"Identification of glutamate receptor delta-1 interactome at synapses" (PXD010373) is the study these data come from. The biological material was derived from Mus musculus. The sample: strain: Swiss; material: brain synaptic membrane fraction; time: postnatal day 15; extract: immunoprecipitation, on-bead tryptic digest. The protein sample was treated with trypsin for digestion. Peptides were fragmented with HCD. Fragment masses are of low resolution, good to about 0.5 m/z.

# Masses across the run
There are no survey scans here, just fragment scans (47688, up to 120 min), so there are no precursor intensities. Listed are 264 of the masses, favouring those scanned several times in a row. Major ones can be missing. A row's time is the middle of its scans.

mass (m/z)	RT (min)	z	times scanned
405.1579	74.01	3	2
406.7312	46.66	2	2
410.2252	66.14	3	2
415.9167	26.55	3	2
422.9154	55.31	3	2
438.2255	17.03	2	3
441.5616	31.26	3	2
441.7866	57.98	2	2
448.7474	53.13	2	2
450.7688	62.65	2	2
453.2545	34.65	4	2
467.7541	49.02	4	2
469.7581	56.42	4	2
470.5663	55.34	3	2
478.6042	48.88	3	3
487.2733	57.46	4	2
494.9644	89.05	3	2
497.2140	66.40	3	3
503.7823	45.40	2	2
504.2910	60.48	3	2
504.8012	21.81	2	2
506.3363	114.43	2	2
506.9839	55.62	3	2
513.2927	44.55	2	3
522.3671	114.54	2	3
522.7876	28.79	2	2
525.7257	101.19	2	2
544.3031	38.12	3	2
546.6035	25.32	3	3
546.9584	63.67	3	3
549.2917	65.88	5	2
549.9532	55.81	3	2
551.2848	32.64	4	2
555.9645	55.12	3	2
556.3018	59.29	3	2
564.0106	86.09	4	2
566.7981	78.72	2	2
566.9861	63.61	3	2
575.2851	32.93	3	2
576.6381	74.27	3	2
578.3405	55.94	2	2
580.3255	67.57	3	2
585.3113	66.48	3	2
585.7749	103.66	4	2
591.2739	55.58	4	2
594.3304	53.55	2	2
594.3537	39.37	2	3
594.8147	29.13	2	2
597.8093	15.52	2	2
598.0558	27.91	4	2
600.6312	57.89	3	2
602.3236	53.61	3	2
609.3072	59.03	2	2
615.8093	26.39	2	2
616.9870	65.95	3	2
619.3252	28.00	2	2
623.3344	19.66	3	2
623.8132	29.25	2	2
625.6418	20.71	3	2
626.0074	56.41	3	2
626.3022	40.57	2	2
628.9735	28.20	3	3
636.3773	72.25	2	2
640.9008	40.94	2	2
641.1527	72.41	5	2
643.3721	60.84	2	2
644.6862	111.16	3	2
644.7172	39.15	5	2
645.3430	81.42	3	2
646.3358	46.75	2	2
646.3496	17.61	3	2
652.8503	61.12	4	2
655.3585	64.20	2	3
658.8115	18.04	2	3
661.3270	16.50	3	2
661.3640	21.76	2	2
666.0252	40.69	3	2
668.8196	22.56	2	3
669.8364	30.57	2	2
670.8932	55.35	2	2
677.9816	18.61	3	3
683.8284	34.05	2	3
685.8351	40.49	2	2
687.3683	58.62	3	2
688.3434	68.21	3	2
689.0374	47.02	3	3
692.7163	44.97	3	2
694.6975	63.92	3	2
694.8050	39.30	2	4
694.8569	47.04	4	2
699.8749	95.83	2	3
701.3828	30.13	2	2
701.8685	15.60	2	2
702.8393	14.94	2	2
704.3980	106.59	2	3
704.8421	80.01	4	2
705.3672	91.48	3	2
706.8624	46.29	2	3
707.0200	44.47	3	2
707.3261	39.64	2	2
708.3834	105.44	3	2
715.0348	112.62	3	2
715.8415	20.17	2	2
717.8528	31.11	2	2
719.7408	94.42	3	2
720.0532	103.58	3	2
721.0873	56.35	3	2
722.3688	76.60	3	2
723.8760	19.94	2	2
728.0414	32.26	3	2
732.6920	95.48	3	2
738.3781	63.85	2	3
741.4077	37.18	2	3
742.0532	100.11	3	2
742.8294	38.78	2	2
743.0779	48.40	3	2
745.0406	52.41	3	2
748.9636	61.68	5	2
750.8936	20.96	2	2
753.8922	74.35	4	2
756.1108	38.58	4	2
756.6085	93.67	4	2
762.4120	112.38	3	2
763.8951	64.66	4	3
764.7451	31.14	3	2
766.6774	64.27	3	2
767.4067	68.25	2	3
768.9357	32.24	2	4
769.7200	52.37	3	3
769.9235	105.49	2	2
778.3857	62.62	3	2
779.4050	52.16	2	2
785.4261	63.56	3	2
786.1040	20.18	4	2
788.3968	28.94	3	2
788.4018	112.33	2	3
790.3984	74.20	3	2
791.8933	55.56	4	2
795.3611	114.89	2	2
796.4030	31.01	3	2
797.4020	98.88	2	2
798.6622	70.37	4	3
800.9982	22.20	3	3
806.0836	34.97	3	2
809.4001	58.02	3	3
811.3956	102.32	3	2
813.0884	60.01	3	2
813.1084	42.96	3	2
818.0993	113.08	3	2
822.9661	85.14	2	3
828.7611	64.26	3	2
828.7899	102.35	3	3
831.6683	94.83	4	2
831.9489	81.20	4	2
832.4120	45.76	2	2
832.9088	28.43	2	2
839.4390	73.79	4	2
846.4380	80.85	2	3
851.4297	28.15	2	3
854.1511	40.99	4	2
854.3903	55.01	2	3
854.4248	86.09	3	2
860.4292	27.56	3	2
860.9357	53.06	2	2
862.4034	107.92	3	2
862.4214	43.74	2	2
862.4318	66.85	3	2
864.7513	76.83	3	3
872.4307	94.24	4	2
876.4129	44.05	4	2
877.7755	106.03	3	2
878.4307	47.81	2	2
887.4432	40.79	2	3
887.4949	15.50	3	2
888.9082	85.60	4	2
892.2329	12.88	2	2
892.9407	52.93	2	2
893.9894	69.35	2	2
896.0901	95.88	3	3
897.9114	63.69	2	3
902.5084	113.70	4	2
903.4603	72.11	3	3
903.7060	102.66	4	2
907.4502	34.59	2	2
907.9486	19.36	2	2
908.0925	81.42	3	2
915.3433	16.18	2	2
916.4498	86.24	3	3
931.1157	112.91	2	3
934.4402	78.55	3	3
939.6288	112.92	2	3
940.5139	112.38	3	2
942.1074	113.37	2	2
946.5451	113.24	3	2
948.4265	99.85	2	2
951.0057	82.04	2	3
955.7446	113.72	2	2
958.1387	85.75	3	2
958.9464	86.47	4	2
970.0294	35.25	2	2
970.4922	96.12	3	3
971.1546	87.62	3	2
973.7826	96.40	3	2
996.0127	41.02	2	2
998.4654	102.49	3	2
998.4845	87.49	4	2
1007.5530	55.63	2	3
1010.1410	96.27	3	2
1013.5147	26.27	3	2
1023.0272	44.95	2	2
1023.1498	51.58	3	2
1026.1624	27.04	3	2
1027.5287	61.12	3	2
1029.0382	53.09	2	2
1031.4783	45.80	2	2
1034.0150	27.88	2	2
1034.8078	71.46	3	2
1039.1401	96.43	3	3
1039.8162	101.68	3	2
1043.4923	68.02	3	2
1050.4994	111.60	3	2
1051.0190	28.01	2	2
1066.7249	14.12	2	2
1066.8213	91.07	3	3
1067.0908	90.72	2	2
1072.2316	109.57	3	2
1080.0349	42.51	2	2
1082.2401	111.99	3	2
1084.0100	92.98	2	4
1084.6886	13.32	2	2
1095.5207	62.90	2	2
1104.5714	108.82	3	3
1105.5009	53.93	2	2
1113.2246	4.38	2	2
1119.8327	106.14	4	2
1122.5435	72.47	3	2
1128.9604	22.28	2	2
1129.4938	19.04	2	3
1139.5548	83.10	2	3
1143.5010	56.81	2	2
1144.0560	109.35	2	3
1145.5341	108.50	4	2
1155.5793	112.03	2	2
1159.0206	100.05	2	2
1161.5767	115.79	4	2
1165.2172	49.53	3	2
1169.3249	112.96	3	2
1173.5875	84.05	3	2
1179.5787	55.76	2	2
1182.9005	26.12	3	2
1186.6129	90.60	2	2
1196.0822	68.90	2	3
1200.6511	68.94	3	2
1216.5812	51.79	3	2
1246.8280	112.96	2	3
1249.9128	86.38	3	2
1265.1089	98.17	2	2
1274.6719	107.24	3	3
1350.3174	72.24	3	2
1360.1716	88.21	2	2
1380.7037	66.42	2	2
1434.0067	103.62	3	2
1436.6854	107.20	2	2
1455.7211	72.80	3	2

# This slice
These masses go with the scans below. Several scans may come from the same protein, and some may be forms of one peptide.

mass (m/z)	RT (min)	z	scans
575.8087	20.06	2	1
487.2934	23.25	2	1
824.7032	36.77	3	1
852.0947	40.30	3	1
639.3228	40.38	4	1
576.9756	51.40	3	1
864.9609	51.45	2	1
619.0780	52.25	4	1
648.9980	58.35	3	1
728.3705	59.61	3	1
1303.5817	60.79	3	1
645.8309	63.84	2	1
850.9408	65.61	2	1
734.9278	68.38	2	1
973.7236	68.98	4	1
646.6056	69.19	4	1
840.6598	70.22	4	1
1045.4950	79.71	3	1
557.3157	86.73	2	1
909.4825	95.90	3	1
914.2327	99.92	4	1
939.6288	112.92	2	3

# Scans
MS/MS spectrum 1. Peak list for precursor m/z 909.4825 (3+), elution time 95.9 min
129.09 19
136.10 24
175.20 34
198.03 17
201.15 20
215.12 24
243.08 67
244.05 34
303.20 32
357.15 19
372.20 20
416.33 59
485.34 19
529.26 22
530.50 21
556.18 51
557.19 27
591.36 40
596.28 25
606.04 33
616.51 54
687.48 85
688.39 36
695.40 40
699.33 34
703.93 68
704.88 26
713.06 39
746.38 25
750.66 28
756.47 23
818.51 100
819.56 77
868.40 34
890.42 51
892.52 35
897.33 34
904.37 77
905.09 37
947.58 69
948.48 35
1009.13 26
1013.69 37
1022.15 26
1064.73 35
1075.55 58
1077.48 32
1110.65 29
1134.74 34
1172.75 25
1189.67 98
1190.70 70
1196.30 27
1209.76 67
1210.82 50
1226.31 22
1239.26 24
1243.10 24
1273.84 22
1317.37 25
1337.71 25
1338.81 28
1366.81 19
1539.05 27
Peak identities: 175.20 is y1+ +R, 303.20 is y2+ +Q, 416.33 is y3+ +L, 529.26 is y4+ +L, 616.51 is y5+ +S, 687.48 is y6+ +A, 818.51 is y7+ +M, 947.58 is y8+ +E, 1075.55 is y9+ +Q, 1189.67 is y10+ +N, 695.40 is y12++ +SL, 1243.10 is y21++, 357.15 is b3+ +LEN, 485.34 is b4+ +Q, 1110.65 is b9+, 556.18 is b9++, 1209.76 is b10+ +V, 1337.71 is b11+ +Q, 713.06 is b12++ +S, 890.42 is b15++ +LNQ, 750.66 is y13-H2O++, 703.93 is b12-H2O++, 215.12 is a2+, 688.39 is y6+ M+1, 948.48 is y8+ M+1, 1190.70 is y10+ M+1, 1210.82 is b10+ M+1
Best match: LENQLLRNEVQSLNQEMASLLQR
Certainty: confident, 99%

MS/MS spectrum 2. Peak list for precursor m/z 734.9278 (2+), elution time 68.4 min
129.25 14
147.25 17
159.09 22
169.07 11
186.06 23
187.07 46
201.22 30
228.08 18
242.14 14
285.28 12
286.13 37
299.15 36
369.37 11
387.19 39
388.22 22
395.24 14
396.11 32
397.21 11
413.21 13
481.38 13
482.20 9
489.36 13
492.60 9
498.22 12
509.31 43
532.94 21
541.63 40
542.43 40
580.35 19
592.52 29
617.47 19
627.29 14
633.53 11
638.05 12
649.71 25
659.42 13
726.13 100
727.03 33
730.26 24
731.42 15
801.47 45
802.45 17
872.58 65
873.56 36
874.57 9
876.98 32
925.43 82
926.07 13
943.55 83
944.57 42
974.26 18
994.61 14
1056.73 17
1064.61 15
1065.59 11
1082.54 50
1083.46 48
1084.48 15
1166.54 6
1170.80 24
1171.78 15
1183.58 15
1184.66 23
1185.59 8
Peak identities: 388.22 is y4+, 489.36 is y5+ +T, 659.42 is y7+ +AV, 801.47 is y9+ +AA, 872.58 is y10+ +A, 943.55 is y11+ +A, 1056.73 is y12+ +L, 1170.80 is y13+ +N, 186.06 is b2+ +QG, 299.15 is b3+ +L, 413.21 is b4+ +N, 228.08 is y2-H2O+, 169.07 is b2-NH3+, 395.24 is b4-H2O+, 396.11 is b4-NH3+, 509.31 is b5-NH3+, 580.35 is b6-NH3+, 1064.61 is b12-NH3+, 498.22 is a5+, 726.13 is p-H2O++, 397.21 is b4-NH3+ M+1, 802.45 is y9+ M+1, 873.56 is y10+ M+1, 944.57 is y11+ M+1, 1065.59 is b12-NH3+ M+1, 1171.78 is y13+ M+1
Best match: QGLNLAAAAAVTAAVK
Certainty: confident, 99%

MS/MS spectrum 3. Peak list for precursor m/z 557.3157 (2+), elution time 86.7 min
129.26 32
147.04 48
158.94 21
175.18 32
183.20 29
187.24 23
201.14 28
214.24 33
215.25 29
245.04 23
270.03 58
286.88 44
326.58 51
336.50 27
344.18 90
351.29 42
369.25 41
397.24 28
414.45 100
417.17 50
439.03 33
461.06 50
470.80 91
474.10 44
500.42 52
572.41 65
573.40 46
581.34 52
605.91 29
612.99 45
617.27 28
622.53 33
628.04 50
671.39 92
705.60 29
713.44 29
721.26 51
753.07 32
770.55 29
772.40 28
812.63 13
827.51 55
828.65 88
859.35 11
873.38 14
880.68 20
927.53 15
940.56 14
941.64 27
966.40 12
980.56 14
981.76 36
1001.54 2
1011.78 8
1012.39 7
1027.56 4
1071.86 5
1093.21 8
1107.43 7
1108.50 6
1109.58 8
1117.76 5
Peak identities: 175.18 is y1+ +R, 572.41 is y4+ +HFL, 286.88 is y4++, 671.39 is y5+ +V, 336.50 is y5++, 770.55 is y6+ +V, 827.51 is y7+ +G, 414.45 is y7++, 940.56 is y8+ +L, 344.18 is b3+ +[Acetyl]-MLG
Best match: [Acetyl]-MLGVVHFLR
Certainty: confident, 99%

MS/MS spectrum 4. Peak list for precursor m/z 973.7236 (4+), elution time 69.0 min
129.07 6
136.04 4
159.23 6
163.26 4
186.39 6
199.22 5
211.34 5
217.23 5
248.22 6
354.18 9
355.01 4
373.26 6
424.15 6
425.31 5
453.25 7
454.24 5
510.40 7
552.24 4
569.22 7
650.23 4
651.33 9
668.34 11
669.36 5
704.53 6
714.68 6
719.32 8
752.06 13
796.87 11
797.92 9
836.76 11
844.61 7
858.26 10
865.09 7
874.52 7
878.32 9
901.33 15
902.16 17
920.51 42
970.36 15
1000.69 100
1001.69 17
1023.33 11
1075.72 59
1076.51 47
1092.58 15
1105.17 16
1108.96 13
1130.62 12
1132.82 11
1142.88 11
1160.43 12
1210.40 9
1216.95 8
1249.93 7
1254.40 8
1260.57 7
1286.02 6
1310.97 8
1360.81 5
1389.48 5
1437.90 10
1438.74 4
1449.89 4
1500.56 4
Peak identities: 248.22 is y2+ +TK, 354.18 is y6++, 1389.48 is y12+, 752.06 is y13++ +I, 858.26 is y15++ +PD, 1092.58 is y19++, 836.76 is y22+++ +PLL, 1310.97 is y23++ +L, 1075.72 is y29+++, 1108.96 is y30+++ +V, 569.22 is b6+, 668.34 is b7+ +V, 129.07 is y1-H2O+, 199.22 is b2-NH3+, 424.15 is b5-NH3+, 552.24 is b6-NH3+, 650.23 is b7-H2O+, 651.33 is b7-NH3+, 1023.33 is y9+ or b20-H2O++, 669.36 is b7+ M+1
Best match: QSPGAQVPEPPSPLPLLPKEDPDIHDNNSDNDMVTK
Certainty: probable, 90%

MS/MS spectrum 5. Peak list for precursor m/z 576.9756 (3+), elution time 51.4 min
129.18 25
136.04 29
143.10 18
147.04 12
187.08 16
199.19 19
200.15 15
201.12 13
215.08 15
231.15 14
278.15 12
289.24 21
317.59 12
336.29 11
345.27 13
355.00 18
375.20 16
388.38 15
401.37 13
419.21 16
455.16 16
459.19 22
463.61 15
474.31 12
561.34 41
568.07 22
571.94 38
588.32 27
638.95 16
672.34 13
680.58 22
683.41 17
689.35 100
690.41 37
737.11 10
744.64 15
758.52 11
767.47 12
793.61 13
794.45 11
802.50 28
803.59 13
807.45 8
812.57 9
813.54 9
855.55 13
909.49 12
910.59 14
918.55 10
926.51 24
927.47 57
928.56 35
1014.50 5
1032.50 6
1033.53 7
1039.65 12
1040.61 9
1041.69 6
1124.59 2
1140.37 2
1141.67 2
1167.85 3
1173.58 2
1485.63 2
Peak identities: 147.04 is y1+ +K, 289.24 is y3+ +AA, 388.38 is y4+ +V, 588.32 is y6+ +EA, 689.35 is y7+ +T, 345.27 is y7++, 802.50 is y8+ +L, 1032.50 is y10+ +DD, 812.57 is b7+, 927.47 is b8+ +D, 1141.67 is b10+ +LT, 129.18 is y1-H2O+, 672.34 is y7-NH3+, 1014.50 is y10-H2O+, 1124.59 is b10-NH3+, 215.08 is a2+, 459.19 is y5+ or y9++, 690.41 is y7+ M+1, 803.59 is y8+ M+1, 928.56 is b8+ M+1
Best match: ELRAQVDDLTEAVAAK
Certainty: confident, 99%

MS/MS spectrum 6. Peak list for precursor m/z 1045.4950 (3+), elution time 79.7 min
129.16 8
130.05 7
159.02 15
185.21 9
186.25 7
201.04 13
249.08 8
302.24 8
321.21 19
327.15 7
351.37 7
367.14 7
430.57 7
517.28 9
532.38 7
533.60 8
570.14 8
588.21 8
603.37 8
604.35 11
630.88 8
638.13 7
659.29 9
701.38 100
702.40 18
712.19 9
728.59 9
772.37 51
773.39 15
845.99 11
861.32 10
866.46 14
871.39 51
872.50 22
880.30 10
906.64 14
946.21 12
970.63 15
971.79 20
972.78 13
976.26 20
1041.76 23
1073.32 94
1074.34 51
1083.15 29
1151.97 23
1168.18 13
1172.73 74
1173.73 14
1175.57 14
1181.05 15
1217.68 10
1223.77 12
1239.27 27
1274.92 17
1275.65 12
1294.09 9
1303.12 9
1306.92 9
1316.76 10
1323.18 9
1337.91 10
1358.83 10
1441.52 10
Peak identities: 517.28 is y5+, 604.35 is y6+ +S, 701.38 is y7+ +P, 351.37 is y7++, 772.37 is y8+ +A, 871.39 is y9+ +V, 970.63 is y10+ +V, 1041.76 is y11+ +A, 976.26 is y19++, 1073.32 is y21++ +PP, 588.21 is b5+, 659.29 is b6+ +A, 1083.15 is b20++, 1217.68 is b23++ +VVA, 327.15 is b3-H2O+, 570.14 is b5-H2O+, 702.40 is y7+ M+1, 773.39 is y8+ M+1, 872.50 is y9+ M+1
Best match: ASWDQASMLPPHAVEDDGWAVVAPSPSSAR
Certainty: probable, 90%

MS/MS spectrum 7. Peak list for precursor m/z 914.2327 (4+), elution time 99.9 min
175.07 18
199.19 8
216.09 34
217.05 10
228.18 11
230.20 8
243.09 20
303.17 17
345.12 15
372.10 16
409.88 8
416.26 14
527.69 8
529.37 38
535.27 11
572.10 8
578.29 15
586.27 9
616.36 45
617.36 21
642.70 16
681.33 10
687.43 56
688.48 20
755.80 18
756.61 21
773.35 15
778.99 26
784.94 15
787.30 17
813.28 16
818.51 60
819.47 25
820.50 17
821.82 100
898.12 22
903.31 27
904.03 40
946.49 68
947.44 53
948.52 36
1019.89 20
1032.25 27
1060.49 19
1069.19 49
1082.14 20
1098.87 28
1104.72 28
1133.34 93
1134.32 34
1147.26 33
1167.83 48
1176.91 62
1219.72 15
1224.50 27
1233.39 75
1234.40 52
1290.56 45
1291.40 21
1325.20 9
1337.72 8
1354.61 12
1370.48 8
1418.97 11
Compared with scan 1, the neutral mass is about 927.48 Da heavier. Recurring here: scan 1's y1+, y2+, y3+, y4+, y5+, y6+ and y7+. Shifted by that mass, divided by the ion's charge: that scan's b9++ to 1019.89 (b17++ here), b12++ to 1176.91 (b20++ here).
Peak identities: 175.07 is y1+ +R, 303.17 is y2+ +Q, 416.26 is y3+ +L, 529.37 is y4+ +L, 616.36 is y5+ +S, 687.43 is y6+ +A, 818.51 is y7+ +M, 409.88 is y7++, 1147.26 is y29+++, 216.09 is b2+ +SQ, 345.12 is b3+ +E, 898.12 is b15++, 1019.89 is b17++ +NE, 1069.19 is b18++ +V, 1133.34 is b19++ +Q, 755.80 is b19+++, 1176.91 is b20++ +S, 1233.39 is b21++ +L, 1290.56 is b22++ +N, 903.31 is b23+++ +Q, 1418.97 is b24++ +E, 199.19 is b2-NH3+, 1167.83 is b20-H2O++, 586.27 is b10++ or y10-H2O++, 784.94 is b20+++ or y20-H2O+++, 1354.61 is b23++ or y23-H2O++, 617.36 is y5+ M+1, 688.48 is y6+ M+1, 819.47 is y7+ M+1
Best match: SQELSNLRLENQLLRNEVQSLNQEMASLLQR
Certainty: confident, 99%

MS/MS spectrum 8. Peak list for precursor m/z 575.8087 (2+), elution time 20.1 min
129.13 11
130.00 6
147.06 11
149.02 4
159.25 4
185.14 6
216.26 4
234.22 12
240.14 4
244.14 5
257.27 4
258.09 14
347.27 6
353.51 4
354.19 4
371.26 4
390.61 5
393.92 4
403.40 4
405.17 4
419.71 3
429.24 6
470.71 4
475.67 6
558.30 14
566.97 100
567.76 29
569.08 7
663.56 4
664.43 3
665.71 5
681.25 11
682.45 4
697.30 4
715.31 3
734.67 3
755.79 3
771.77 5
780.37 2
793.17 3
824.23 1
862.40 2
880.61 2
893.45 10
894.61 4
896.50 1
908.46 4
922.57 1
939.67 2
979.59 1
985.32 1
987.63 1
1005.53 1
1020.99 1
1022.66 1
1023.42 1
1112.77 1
Peak identities: 147.06 is y1+ +K, 681.25 is y5+, 780.37 is y6+ +V, 390.61 is y6++, 893.45 is y7+ +L, 258.09 is b2+ +QE, 371.26 is b3+ +L, 129.13 is y1-H2O+, 240.14 is b2-H2O+, 354.19 is b3-NH3+, 566.97 is p-H2O++, 894.61 is y7+ M+1
Best match: QELVDYKQK
Certainty: confident, 99%

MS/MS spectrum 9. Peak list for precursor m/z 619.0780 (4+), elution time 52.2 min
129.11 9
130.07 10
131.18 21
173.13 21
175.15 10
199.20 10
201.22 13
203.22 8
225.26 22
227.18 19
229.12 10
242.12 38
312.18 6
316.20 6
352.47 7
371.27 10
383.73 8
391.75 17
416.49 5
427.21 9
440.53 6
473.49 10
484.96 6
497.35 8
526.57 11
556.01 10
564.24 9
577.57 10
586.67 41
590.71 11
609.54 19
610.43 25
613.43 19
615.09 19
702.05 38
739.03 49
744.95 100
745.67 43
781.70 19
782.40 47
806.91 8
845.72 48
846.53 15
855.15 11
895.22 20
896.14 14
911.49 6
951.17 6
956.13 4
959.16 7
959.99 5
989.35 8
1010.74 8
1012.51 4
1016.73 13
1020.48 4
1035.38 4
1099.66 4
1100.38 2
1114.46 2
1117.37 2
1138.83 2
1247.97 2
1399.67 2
Peak identities: 352.47 is y6++, 473.49 is y8++ +LE, 702.05 is y12++, 745.67 is y13++ +S, 497.35 is y13+++, 526.57 is y14+++ +S, 845.72 is y15++ +L, 564.24 is y15+++, 895.22 is y16++ +V, 959.16 is y17++ +Q, 744.95 is y20+++ +EAD, 242.12 is b2+ +LQ, 371.27 is b3+ +E, 1099.66 is b20++, 129.11 is y1-H2O+, 130.07 is y1-NH3+, 225.26 is b2-NH3+, 1016.73 is y18++ or y9+
Best match: LQEADQVLSSRTEALEALRSEK
Certainty: confident, 99%

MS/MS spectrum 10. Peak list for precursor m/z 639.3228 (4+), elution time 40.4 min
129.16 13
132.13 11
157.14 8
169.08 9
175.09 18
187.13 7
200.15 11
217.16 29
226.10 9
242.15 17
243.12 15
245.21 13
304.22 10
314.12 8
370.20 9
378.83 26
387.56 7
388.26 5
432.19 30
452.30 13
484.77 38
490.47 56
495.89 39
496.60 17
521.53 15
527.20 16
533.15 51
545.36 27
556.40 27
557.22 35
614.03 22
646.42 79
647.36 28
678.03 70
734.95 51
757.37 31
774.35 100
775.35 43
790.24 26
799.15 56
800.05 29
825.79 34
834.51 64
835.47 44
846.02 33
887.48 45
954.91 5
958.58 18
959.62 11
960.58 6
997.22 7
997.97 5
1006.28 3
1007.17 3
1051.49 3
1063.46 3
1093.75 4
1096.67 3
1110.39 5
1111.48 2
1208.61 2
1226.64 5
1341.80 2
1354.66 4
Peak identities: 175.09 is y1+ +R, 304.22 is y2+ +E, 432.19 is y3+ +Q, 545.36 is y4+ +L, 646.42 is y5+ +T, 774.35 is y6+ +Q, 387.56 is y6++, 887.48 is y7+ +L, 958.58 is y8+ +A, 245.21 is b2+ +IM, 187.13 is b3++ +Q, 557.22 is b10++, 1226.64 is b11+ +L, 614.03 is b11++, 1354.66 is b12+ +Q, 678.03 is b12++, 452.30 is b12+++, 734.95 is b13++ +N, 490.47 is b13+++, 799.15 is b14++ +Q, 533.15 is b14+++, 834.51 is b15++ +A, 954.91 is b17++ +LQ, 157.14 is y1-H2O+, 757.37 is y6-NH3+, 1208.61 is b11-H2O+, 217.16 is a2+, 647.36 is y5+ M+1, 775.35 is y6+ M+1, 959.62 is y8+ M+1
Best match: IMQDHKEGSSLQNQALQTLQER
Certainty: confident, 99%

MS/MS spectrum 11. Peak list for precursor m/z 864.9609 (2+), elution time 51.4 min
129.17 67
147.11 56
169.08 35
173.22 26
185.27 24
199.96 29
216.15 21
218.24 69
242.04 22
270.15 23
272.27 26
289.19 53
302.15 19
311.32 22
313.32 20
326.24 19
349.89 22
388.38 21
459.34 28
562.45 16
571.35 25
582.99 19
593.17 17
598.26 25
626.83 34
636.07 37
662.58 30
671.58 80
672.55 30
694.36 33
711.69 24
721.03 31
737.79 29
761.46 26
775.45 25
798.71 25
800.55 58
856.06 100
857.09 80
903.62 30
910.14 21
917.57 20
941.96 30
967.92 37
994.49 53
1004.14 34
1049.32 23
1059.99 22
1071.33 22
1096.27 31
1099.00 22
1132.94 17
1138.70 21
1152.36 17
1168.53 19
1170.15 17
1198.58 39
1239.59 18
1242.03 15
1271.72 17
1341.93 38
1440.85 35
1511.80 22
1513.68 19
The same neutral mass as scan 5, at another charge and at about the same time. The peaks in common include scan 5's y1+, y3+ and y4+.
Peak identities: 147.11 is y1+ +K, 218.24 is y2+ +A, 289.19 is y3+ +A, 388.38 is y4+ +V, 459.34 is y5+ +A, 917.57 is y9+, 800.55 is y15++, 598.26 is b5+, 636.07 is b11++, 1341.93 is b12+ +A, 671.58 is b12++, 1440.85 is b13+ +V, 721.03 is b13++, 1511.80 is b14+ +A, 129.17 is y1-H2O+, 272.27 is y3-NH3+, 571.35 is y6-NH3+ or b10++, 856.06 is p-H2O++
Best match: ELRAQVDDLTEAVAAK
Certainty: confident, 98%

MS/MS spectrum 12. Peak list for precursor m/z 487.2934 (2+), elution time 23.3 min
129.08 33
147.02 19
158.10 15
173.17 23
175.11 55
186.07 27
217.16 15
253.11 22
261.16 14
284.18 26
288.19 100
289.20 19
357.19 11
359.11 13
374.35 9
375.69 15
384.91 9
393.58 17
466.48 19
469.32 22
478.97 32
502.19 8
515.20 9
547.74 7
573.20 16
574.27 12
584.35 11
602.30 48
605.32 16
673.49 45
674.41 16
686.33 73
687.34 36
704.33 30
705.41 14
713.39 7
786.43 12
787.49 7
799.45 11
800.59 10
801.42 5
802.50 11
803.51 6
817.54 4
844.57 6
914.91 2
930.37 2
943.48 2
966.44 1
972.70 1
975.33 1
Peak identities: 175.11 is y1+ +R, 288.19 is y2+ +L, 573.20 is b5+, 799.45 is b7+ +LL, 158.10 is y1-NH3+, 686.33 is y5+ or b6+
Best match: VSTRELLR
Certainty: possible, 45%

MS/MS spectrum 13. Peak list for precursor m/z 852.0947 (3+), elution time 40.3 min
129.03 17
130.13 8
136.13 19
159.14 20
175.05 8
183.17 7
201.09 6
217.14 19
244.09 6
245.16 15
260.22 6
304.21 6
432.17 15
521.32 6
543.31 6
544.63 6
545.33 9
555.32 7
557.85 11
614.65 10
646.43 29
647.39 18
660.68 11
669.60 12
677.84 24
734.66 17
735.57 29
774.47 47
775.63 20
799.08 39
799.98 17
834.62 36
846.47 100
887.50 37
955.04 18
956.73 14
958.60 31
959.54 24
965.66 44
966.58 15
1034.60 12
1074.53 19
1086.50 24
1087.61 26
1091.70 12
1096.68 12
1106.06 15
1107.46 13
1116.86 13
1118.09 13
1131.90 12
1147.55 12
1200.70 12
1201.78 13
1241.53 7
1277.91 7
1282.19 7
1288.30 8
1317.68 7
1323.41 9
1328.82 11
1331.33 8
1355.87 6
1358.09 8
Same neutral mass as scan 10, at another charge and at about the same time. The peaks in common include that scan's y1+, y2+, y3+, y4+, y5+, y6+, y7+ and y8+.
Peak identities: 175.05 is y1+ +R, 304.21 is y2+ +E, 432.17 is y3+ +Q, 545.33 is y4+ +L, 646.43 is y5+ +T, 774.47 is y6+ +Q, 887.50 is y7+ +L, 958.60 is y8+ +A, 1086.50 is y9+ +Q, 1200.70 is y10+ +N, 1328.82 is y11+ +Q, 965.66 is y17++, 1091.70 is y19++ +DH, 245.16 is b2+ +IM, 677.84 is b12++, 799.08 is b14++ +NQ, 834.62 is b15++ +A, 955.04 is b17++ +LQ, 956.73 is y17-H2O++, 217.14 is a2+, 846.47 is p-H2O+++, 775.63 is y6+ M+1
Best match: IMQDHKEGSSLQNQALQTLQER
Certainty: confident, 99%

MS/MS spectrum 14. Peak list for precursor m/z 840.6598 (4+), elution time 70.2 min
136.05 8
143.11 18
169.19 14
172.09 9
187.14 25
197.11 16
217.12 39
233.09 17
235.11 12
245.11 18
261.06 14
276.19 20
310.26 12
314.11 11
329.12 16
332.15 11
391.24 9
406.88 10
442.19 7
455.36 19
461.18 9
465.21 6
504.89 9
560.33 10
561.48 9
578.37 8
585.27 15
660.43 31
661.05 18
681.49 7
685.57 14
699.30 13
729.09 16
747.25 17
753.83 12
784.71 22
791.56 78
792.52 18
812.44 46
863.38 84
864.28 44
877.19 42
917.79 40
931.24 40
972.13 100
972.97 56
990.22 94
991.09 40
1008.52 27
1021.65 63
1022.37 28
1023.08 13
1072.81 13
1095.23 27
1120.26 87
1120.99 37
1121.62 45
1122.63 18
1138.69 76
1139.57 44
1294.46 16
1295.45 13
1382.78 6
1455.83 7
Peak identities: 276.19 is y2+ +TR, 391.24 is y3+ +D, 1455.83 is y15+, 877.19 is y18++ +PAE, 585.27 is y18+++, 990.22 is y20++ +PE, 660.43 is y20+++, 1120.26 is y22++ +PY, 747.25 is y22+++, 699.30 is b7+, 812.44 is b8+ +I, 406.88 is b8++, 455.36 is b9++ +P, 1008.52 is b10+ +V, 504.89 is b10++, 1121.62 is b11+ +L, 681.49 is b7-H2O+, 136.05 is immonium Y, 1122.63 is b11+ M+1
Best match: HTSQGMGIPVLPYPEPAEPGGHGGPSTFGLDTR
Certainty: probable, 90%

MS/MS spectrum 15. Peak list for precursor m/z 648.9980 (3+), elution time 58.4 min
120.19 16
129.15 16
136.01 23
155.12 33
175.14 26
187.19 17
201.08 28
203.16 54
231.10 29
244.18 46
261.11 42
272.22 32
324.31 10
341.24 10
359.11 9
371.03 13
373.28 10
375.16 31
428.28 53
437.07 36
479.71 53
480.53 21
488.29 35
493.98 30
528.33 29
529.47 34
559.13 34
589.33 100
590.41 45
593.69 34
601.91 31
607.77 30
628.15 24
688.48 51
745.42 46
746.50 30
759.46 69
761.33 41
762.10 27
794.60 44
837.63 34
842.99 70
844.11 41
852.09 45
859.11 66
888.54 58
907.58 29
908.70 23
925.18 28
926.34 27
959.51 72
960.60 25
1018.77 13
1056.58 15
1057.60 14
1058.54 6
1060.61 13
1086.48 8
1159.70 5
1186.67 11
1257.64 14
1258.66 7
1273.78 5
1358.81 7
Peak identities: 175.14 is y1+ +R, 375.16 is y3+ +AE, 488.29 is y4+ +L, 589.33 is y5+ +T, 688.48 is y6+ +V, 759.46 is y7+ +A, 888.54 is y8+ +E, 959.51 is y9+ +A, 1186.67 is y11+ +NL, 842.99 is y15++, 907.58 is y16++ +E, 261.11 is b2+ +ME, 493.98 is b8++, 529.47 is b9++ +A, 1257.64 is b11+ +EA, 593.69 is b10++ or y11++, 590.41 is y5+ M+1, 960.60 is y9+ M+1, 1258.66 is b11+ M+1
Best match: MEVDRQNLAEAVTLAER
Certainty: confident, 99%

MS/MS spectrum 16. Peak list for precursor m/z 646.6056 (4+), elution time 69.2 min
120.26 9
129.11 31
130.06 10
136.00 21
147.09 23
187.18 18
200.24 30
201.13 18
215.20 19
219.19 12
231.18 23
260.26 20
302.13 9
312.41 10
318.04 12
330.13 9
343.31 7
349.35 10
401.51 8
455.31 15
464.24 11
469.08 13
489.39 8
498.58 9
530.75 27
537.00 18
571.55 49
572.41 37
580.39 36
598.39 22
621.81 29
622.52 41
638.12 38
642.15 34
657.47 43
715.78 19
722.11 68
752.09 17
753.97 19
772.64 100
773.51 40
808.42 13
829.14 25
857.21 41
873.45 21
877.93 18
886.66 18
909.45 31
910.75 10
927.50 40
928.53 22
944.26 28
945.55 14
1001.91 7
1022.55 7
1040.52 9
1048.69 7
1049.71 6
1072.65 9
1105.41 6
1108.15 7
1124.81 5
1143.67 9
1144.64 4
Relative to scan 11, this peptide measures about 854.49 Da heavier. Shared peaks include that scan's b5+ and y1+. Shifted by that mass: scan 11's y2+ to 1072.65 (y10+ here), y3+ to 1143.67 (y11+ here).
Peak identities: 147.09 is y1+ +K, 260.26 is y2+ +L, 873.45 is y8+, 1072.65 is y10+ +AK, 537.00 is y10++, 1143.67 is y11+ +A, 621.81 is y12++ +V, 657.47 is y13++ +A, 722.11 is y14++ +E, 772.64 is y15++ +T, 829.14 is y16++ +L, 886.66 is y17++ +D, 944.26 is y18++ +D, 200.24 is b3++ +ELR, 598.39 is b5+ +AQ, 349.35 is b6++ +V, 927.50 is b8+ +DD, 464.24 is b8++, 1040.52 is b9+ +L, 571.55 is b10++ +T, 129.11 is y1-H2O+, 1048.69 is y20-H2O++, 580.39 is b5-H2O+, 909.45 is b8-H2O+, 1022.55 is b9-H2O+, 215.20 is a2+, 642.15 is p-H2O++++, 928.53 is b8+ M+1, 1144.64 is y11+ M+1
Best match: ELRAQVDDLTEAVAAKDSQLAVLK
Certainty: confident, 99%

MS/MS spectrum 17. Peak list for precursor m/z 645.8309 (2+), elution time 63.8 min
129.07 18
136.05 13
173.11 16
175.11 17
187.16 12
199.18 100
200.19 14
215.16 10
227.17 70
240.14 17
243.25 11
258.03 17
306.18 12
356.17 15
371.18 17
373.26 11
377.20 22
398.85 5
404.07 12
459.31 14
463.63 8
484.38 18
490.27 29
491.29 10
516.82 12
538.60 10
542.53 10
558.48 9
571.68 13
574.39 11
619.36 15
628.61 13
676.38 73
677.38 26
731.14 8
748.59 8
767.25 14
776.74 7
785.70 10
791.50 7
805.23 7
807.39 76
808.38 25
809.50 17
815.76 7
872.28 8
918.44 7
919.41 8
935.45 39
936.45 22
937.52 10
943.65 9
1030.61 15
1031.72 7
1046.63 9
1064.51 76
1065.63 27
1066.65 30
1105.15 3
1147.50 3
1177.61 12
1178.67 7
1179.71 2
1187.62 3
Peak identities: 175.11 is y1+ +R, 306.18 is y2+ +M, 377.20 is y3+ +A, 490.27 is y4+ +L, 619.36 is y5+ +E, 676.38 is y6+ +G, 807.39 is y7+ +M, 935.45 is y8+ +Q, 1064.51 is y9+ +E, 1177.61 is y10+ +L, 227.17 is b2+ +LL, 356.17 is b3+ +E, 484.38 is b4+ +Q, 918.44 is y8-NH3+, 199.18 is a2+, 491.29 is y4+ M+1, 677.38 is y6+ M+1, 808.38 is y7+ M+1, 936.45 is y8+ M+1, 1065.63 is y9+ M+1, 1178.67 is y10+ M+1
Best match: LLEQMGELAMR
Certainty: confident, 99%

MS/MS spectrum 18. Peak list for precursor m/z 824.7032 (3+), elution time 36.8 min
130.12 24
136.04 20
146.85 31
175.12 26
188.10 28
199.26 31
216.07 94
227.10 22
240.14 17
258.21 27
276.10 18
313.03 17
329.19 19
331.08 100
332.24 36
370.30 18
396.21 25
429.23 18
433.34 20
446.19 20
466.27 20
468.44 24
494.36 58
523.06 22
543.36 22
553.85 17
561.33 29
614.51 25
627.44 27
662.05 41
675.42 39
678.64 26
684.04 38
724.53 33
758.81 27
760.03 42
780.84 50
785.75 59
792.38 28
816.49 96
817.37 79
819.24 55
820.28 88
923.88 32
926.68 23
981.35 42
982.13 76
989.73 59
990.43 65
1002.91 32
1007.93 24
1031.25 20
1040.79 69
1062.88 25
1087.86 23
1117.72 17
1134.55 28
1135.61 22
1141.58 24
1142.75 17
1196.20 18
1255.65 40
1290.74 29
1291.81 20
Peak identities: 433.34 is y4+, 561.33 is y5+ +Q, 724.53 is y6+ +Y, 1040.79 is y9+ +DSN, 1141.58 is y10+ +T, 1255.65 is y11+ +N, 820.28 is y14++ +QQQ, 990.43 is y17++ +PEL, 216.07 is b2+ +NT, 331.08 is b3+ +D, 494.36 is b4+ +Y, 130.12 is y1-NH3+, 258.21 is y2-NH3+, 543.36 is y5-H2O+, 313.03 is b3-H2O+, 188.10 is a2+, 466.27 is a4+, 136.04 is immonium Y, 1142.75 is y10+ M+1
Best match: NTDYPELQQQNTDSNYQTGQK
Certainty: confident, 99%

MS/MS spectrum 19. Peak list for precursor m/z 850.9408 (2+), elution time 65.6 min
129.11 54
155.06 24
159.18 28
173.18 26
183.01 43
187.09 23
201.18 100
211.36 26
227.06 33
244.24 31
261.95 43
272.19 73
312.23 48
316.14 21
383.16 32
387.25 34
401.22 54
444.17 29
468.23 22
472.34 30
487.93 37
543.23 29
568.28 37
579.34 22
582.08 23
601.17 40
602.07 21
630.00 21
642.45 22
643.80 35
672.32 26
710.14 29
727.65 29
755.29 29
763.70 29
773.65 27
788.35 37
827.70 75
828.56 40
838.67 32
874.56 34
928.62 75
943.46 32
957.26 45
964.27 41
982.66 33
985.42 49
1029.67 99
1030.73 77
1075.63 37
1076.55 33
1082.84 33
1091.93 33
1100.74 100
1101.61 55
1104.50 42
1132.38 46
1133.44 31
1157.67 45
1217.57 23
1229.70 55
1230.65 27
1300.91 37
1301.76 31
Peak identities: 827.70 is y7+, 928.62 is y8+ +T, 1029.67 is y9+ +T, 1100.74 is y10+ +A, 1229.70 is y11+ +E, 1300.91 is y12+ +A, 201.18 is b2+ +AE, 272.19 is b3+ +A, 401.22 is b4+ +E, 472.34 is b5+ +A, 601.17 is b6+ +E, 672.32 is b7+ +A, 874.56 is b9+ +TT, 383.16 is b4-H2O+, 173.18 is a2+, 244.24 is a3+, 602.07 is b6+ M+1, 828.56 is y7+ M+1, 1030.73 is y9+ M+1, 1101.61 is y10+ M+1, 1230.65 is y11+ M+1, 1301.76 is y12+ M+1
Best match: AEAEAEATTPIELISR
Certainty: confident, 99%

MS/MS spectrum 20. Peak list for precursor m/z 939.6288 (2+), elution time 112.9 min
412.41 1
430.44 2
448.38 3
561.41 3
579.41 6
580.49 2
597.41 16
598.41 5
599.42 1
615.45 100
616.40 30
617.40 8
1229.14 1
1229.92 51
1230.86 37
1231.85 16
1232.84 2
Peak identities: none made
Best match: none found

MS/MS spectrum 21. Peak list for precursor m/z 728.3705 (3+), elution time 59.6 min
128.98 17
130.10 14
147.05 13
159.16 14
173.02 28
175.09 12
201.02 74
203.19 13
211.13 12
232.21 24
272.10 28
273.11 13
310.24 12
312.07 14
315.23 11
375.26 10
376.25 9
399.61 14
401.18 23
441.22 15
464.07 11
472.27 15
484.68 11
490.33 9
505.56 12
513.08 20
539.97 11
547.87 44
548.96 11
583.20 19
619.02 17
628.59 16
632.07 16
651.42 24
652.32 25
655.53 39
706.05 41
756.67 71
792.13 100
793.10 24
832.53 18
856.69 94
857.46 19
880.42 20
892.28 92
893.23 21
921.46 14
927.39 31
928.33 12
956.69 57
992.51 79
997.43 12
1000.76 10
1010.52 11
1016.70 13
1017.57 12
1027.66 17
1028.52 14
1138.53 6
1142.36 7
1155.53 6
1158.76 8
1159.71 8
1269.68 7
Compared with scan 19, this peptide measures about 482.22 Da heavier. The peaks in common include scan 19's b2+, b3+, b4+ and b5+.
Peak identities: 175.09 is y1+ +R, 232.21 is y2+ +G, 857.46 is y8+, 655.53 is y12++, 706.05 is y13++ +T, 756.67 is y14++ +T, 792.13 is y15++ +A, 856.69 is y16++ +E, 892.28 is y17++ +A, 956.69 is y18++ +E, 201.02 is b2+ +AE, 272.10 is b3+ +A, 401.18 is b4+ +E, 472.27 is b5+ +A, 583.20 is b6-H2O+, 173.02 is a2+
Best match: AEAEAEATTPIELISRGPDGR
Certainty: confident, 99%

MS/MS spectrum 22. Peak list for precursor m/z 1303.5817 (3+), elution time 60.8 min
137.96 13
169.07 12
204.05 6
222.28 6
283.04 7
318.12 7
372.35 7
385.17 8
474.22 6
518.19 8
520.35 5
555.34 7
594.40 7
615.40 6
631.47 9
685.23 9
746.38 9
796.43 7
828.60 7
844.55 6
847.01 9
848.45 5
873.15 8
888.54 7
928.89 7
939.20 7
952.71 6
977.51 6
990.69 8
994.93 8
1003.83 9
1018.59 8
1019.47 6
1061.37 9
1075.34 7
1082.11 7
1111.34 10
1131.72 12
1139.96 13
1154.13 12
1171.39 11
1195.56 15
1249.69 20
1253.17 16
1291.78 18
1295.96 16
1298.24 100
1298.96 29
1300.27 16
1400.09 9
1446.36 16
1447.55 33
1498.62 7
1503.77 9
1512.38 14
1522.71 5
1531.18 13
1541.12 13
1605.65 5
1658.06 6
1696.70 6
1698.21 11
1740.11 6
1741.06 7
Peak identities: 385.17 is y3+ +THK, 615.40 is y5+ +MV, 1061.37 is y9+, 746.38 is y13++, 1446.36 is y26++, 1531.18 is y28++ +GI, 1696.70 is y31++ +PAY, 1131.72 is y31+++, 685.23 is b7+, 848.45 is b8+ +Y, 1018.59 is b10+ +GI, 873.15 is b17++, 283.04 is b3-H2O+, 1019.47 is b10+ M+1
Best match: QATESPAYGIPLKDGSEQTDEEAEGPFSDDEMVTHK
Certainty: probable, 90%

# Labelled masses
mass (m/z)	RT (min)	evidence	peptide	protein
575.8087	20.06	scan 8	QELVDYKQK	Golga5
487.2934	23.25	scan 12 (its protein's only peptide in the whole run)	VSTRELLR (only a guess)	Nod1, if the peptide is right (rests on one peptide)
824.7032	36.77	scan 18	NTDYPELQQQNTDSNYQTGQK	Golga5
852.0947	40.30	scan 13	IMQDHKEGSSLQNQALQTLQER	Golga5
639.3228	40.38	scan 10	IMQDHKEGSSLQNQALQTLQER	Golga5
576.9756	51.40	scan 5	ELRAQVDDLTEAVAAK	Golga5
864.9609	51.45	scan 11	ELRAQVDDLTEAVAAK	Golga5
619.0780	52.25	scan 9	LQEADQVLSSRTEALEALRSEK	Golga5
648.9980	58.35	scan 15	MEVDRQNLAEAVTLAER	Golga5
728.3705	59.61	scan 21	AEAEAEATTPIELISRGPDGR	Igsf9b
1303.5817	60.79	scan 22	QATESPAYGIPLKDGSEQTDEEAEGPFSDDEMVTHK	Reep3
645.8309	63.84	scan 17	LLEQMGELAMR	Zbed3
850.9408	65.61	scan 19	AEAEAEATTPIELISR	Igsf9b
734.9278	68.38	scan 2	QGLNLAAAAAVTAAVK	Reep3
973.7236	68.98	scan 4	QSPGAQVPEPPSPLPLLPKEDPDIHDNNSDNDMVTK	Zbed3
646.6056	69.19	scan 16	ELRAQVDDLTEAVAAKDSQLAVLK	Golga5
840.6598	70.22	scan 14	HTSQGMGIPVLPYPEPAEPGGHGGPSTFGLDTR	Igsf9b
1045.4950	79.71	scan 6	ASWDQASMLPPHAVEDDGWAVVAPSPSSAR	Cdc42ep4
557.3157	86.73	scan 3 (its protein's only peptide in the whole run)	[Acetyl]-MLGVVHFLR	Arhgef4 (rests on one peptide)
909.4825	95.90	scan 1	LENQLLRNEVQSLNQEMASLLQR	Golga5
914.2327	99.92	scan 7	SQELSNLRLENQLLRNEVQSLNQEMASLLQR	Golga5
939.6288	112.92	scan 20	unknown	-

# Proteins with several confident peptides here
- Scans 1, 5, 7, 8, 9, 10, 11, 13, 15, 16 and 18: 9 peptides of Golgin subfamily A member 5 (Golga5, Q9QYE6). These scans cover residues 39-59, 219-249, 280-303, 306-327, 330-351, 380-396 and 424-432 of its 729 residues.
- Scans 2 and 22: 2 peptides of Receptor expression-enhancing protein 3 (Reep3, Q99KK1). These scans cover residues 124-139 and 182-217 of its 254 residues.
- Scans 4 and 17: 2 peptides of Zinc finger BED domain-containing protein 3 (Zbed3, Q9D0L1). These scans cover residues 123-133 and 190-225 of its 228 residues.
- Scans 14, 19 and 21: 3 peptides of Protein turtle homolog B (Igsf9b, E9PZ19). These scans cover residues 837-857 and 1137-1169 of its 1328 residues.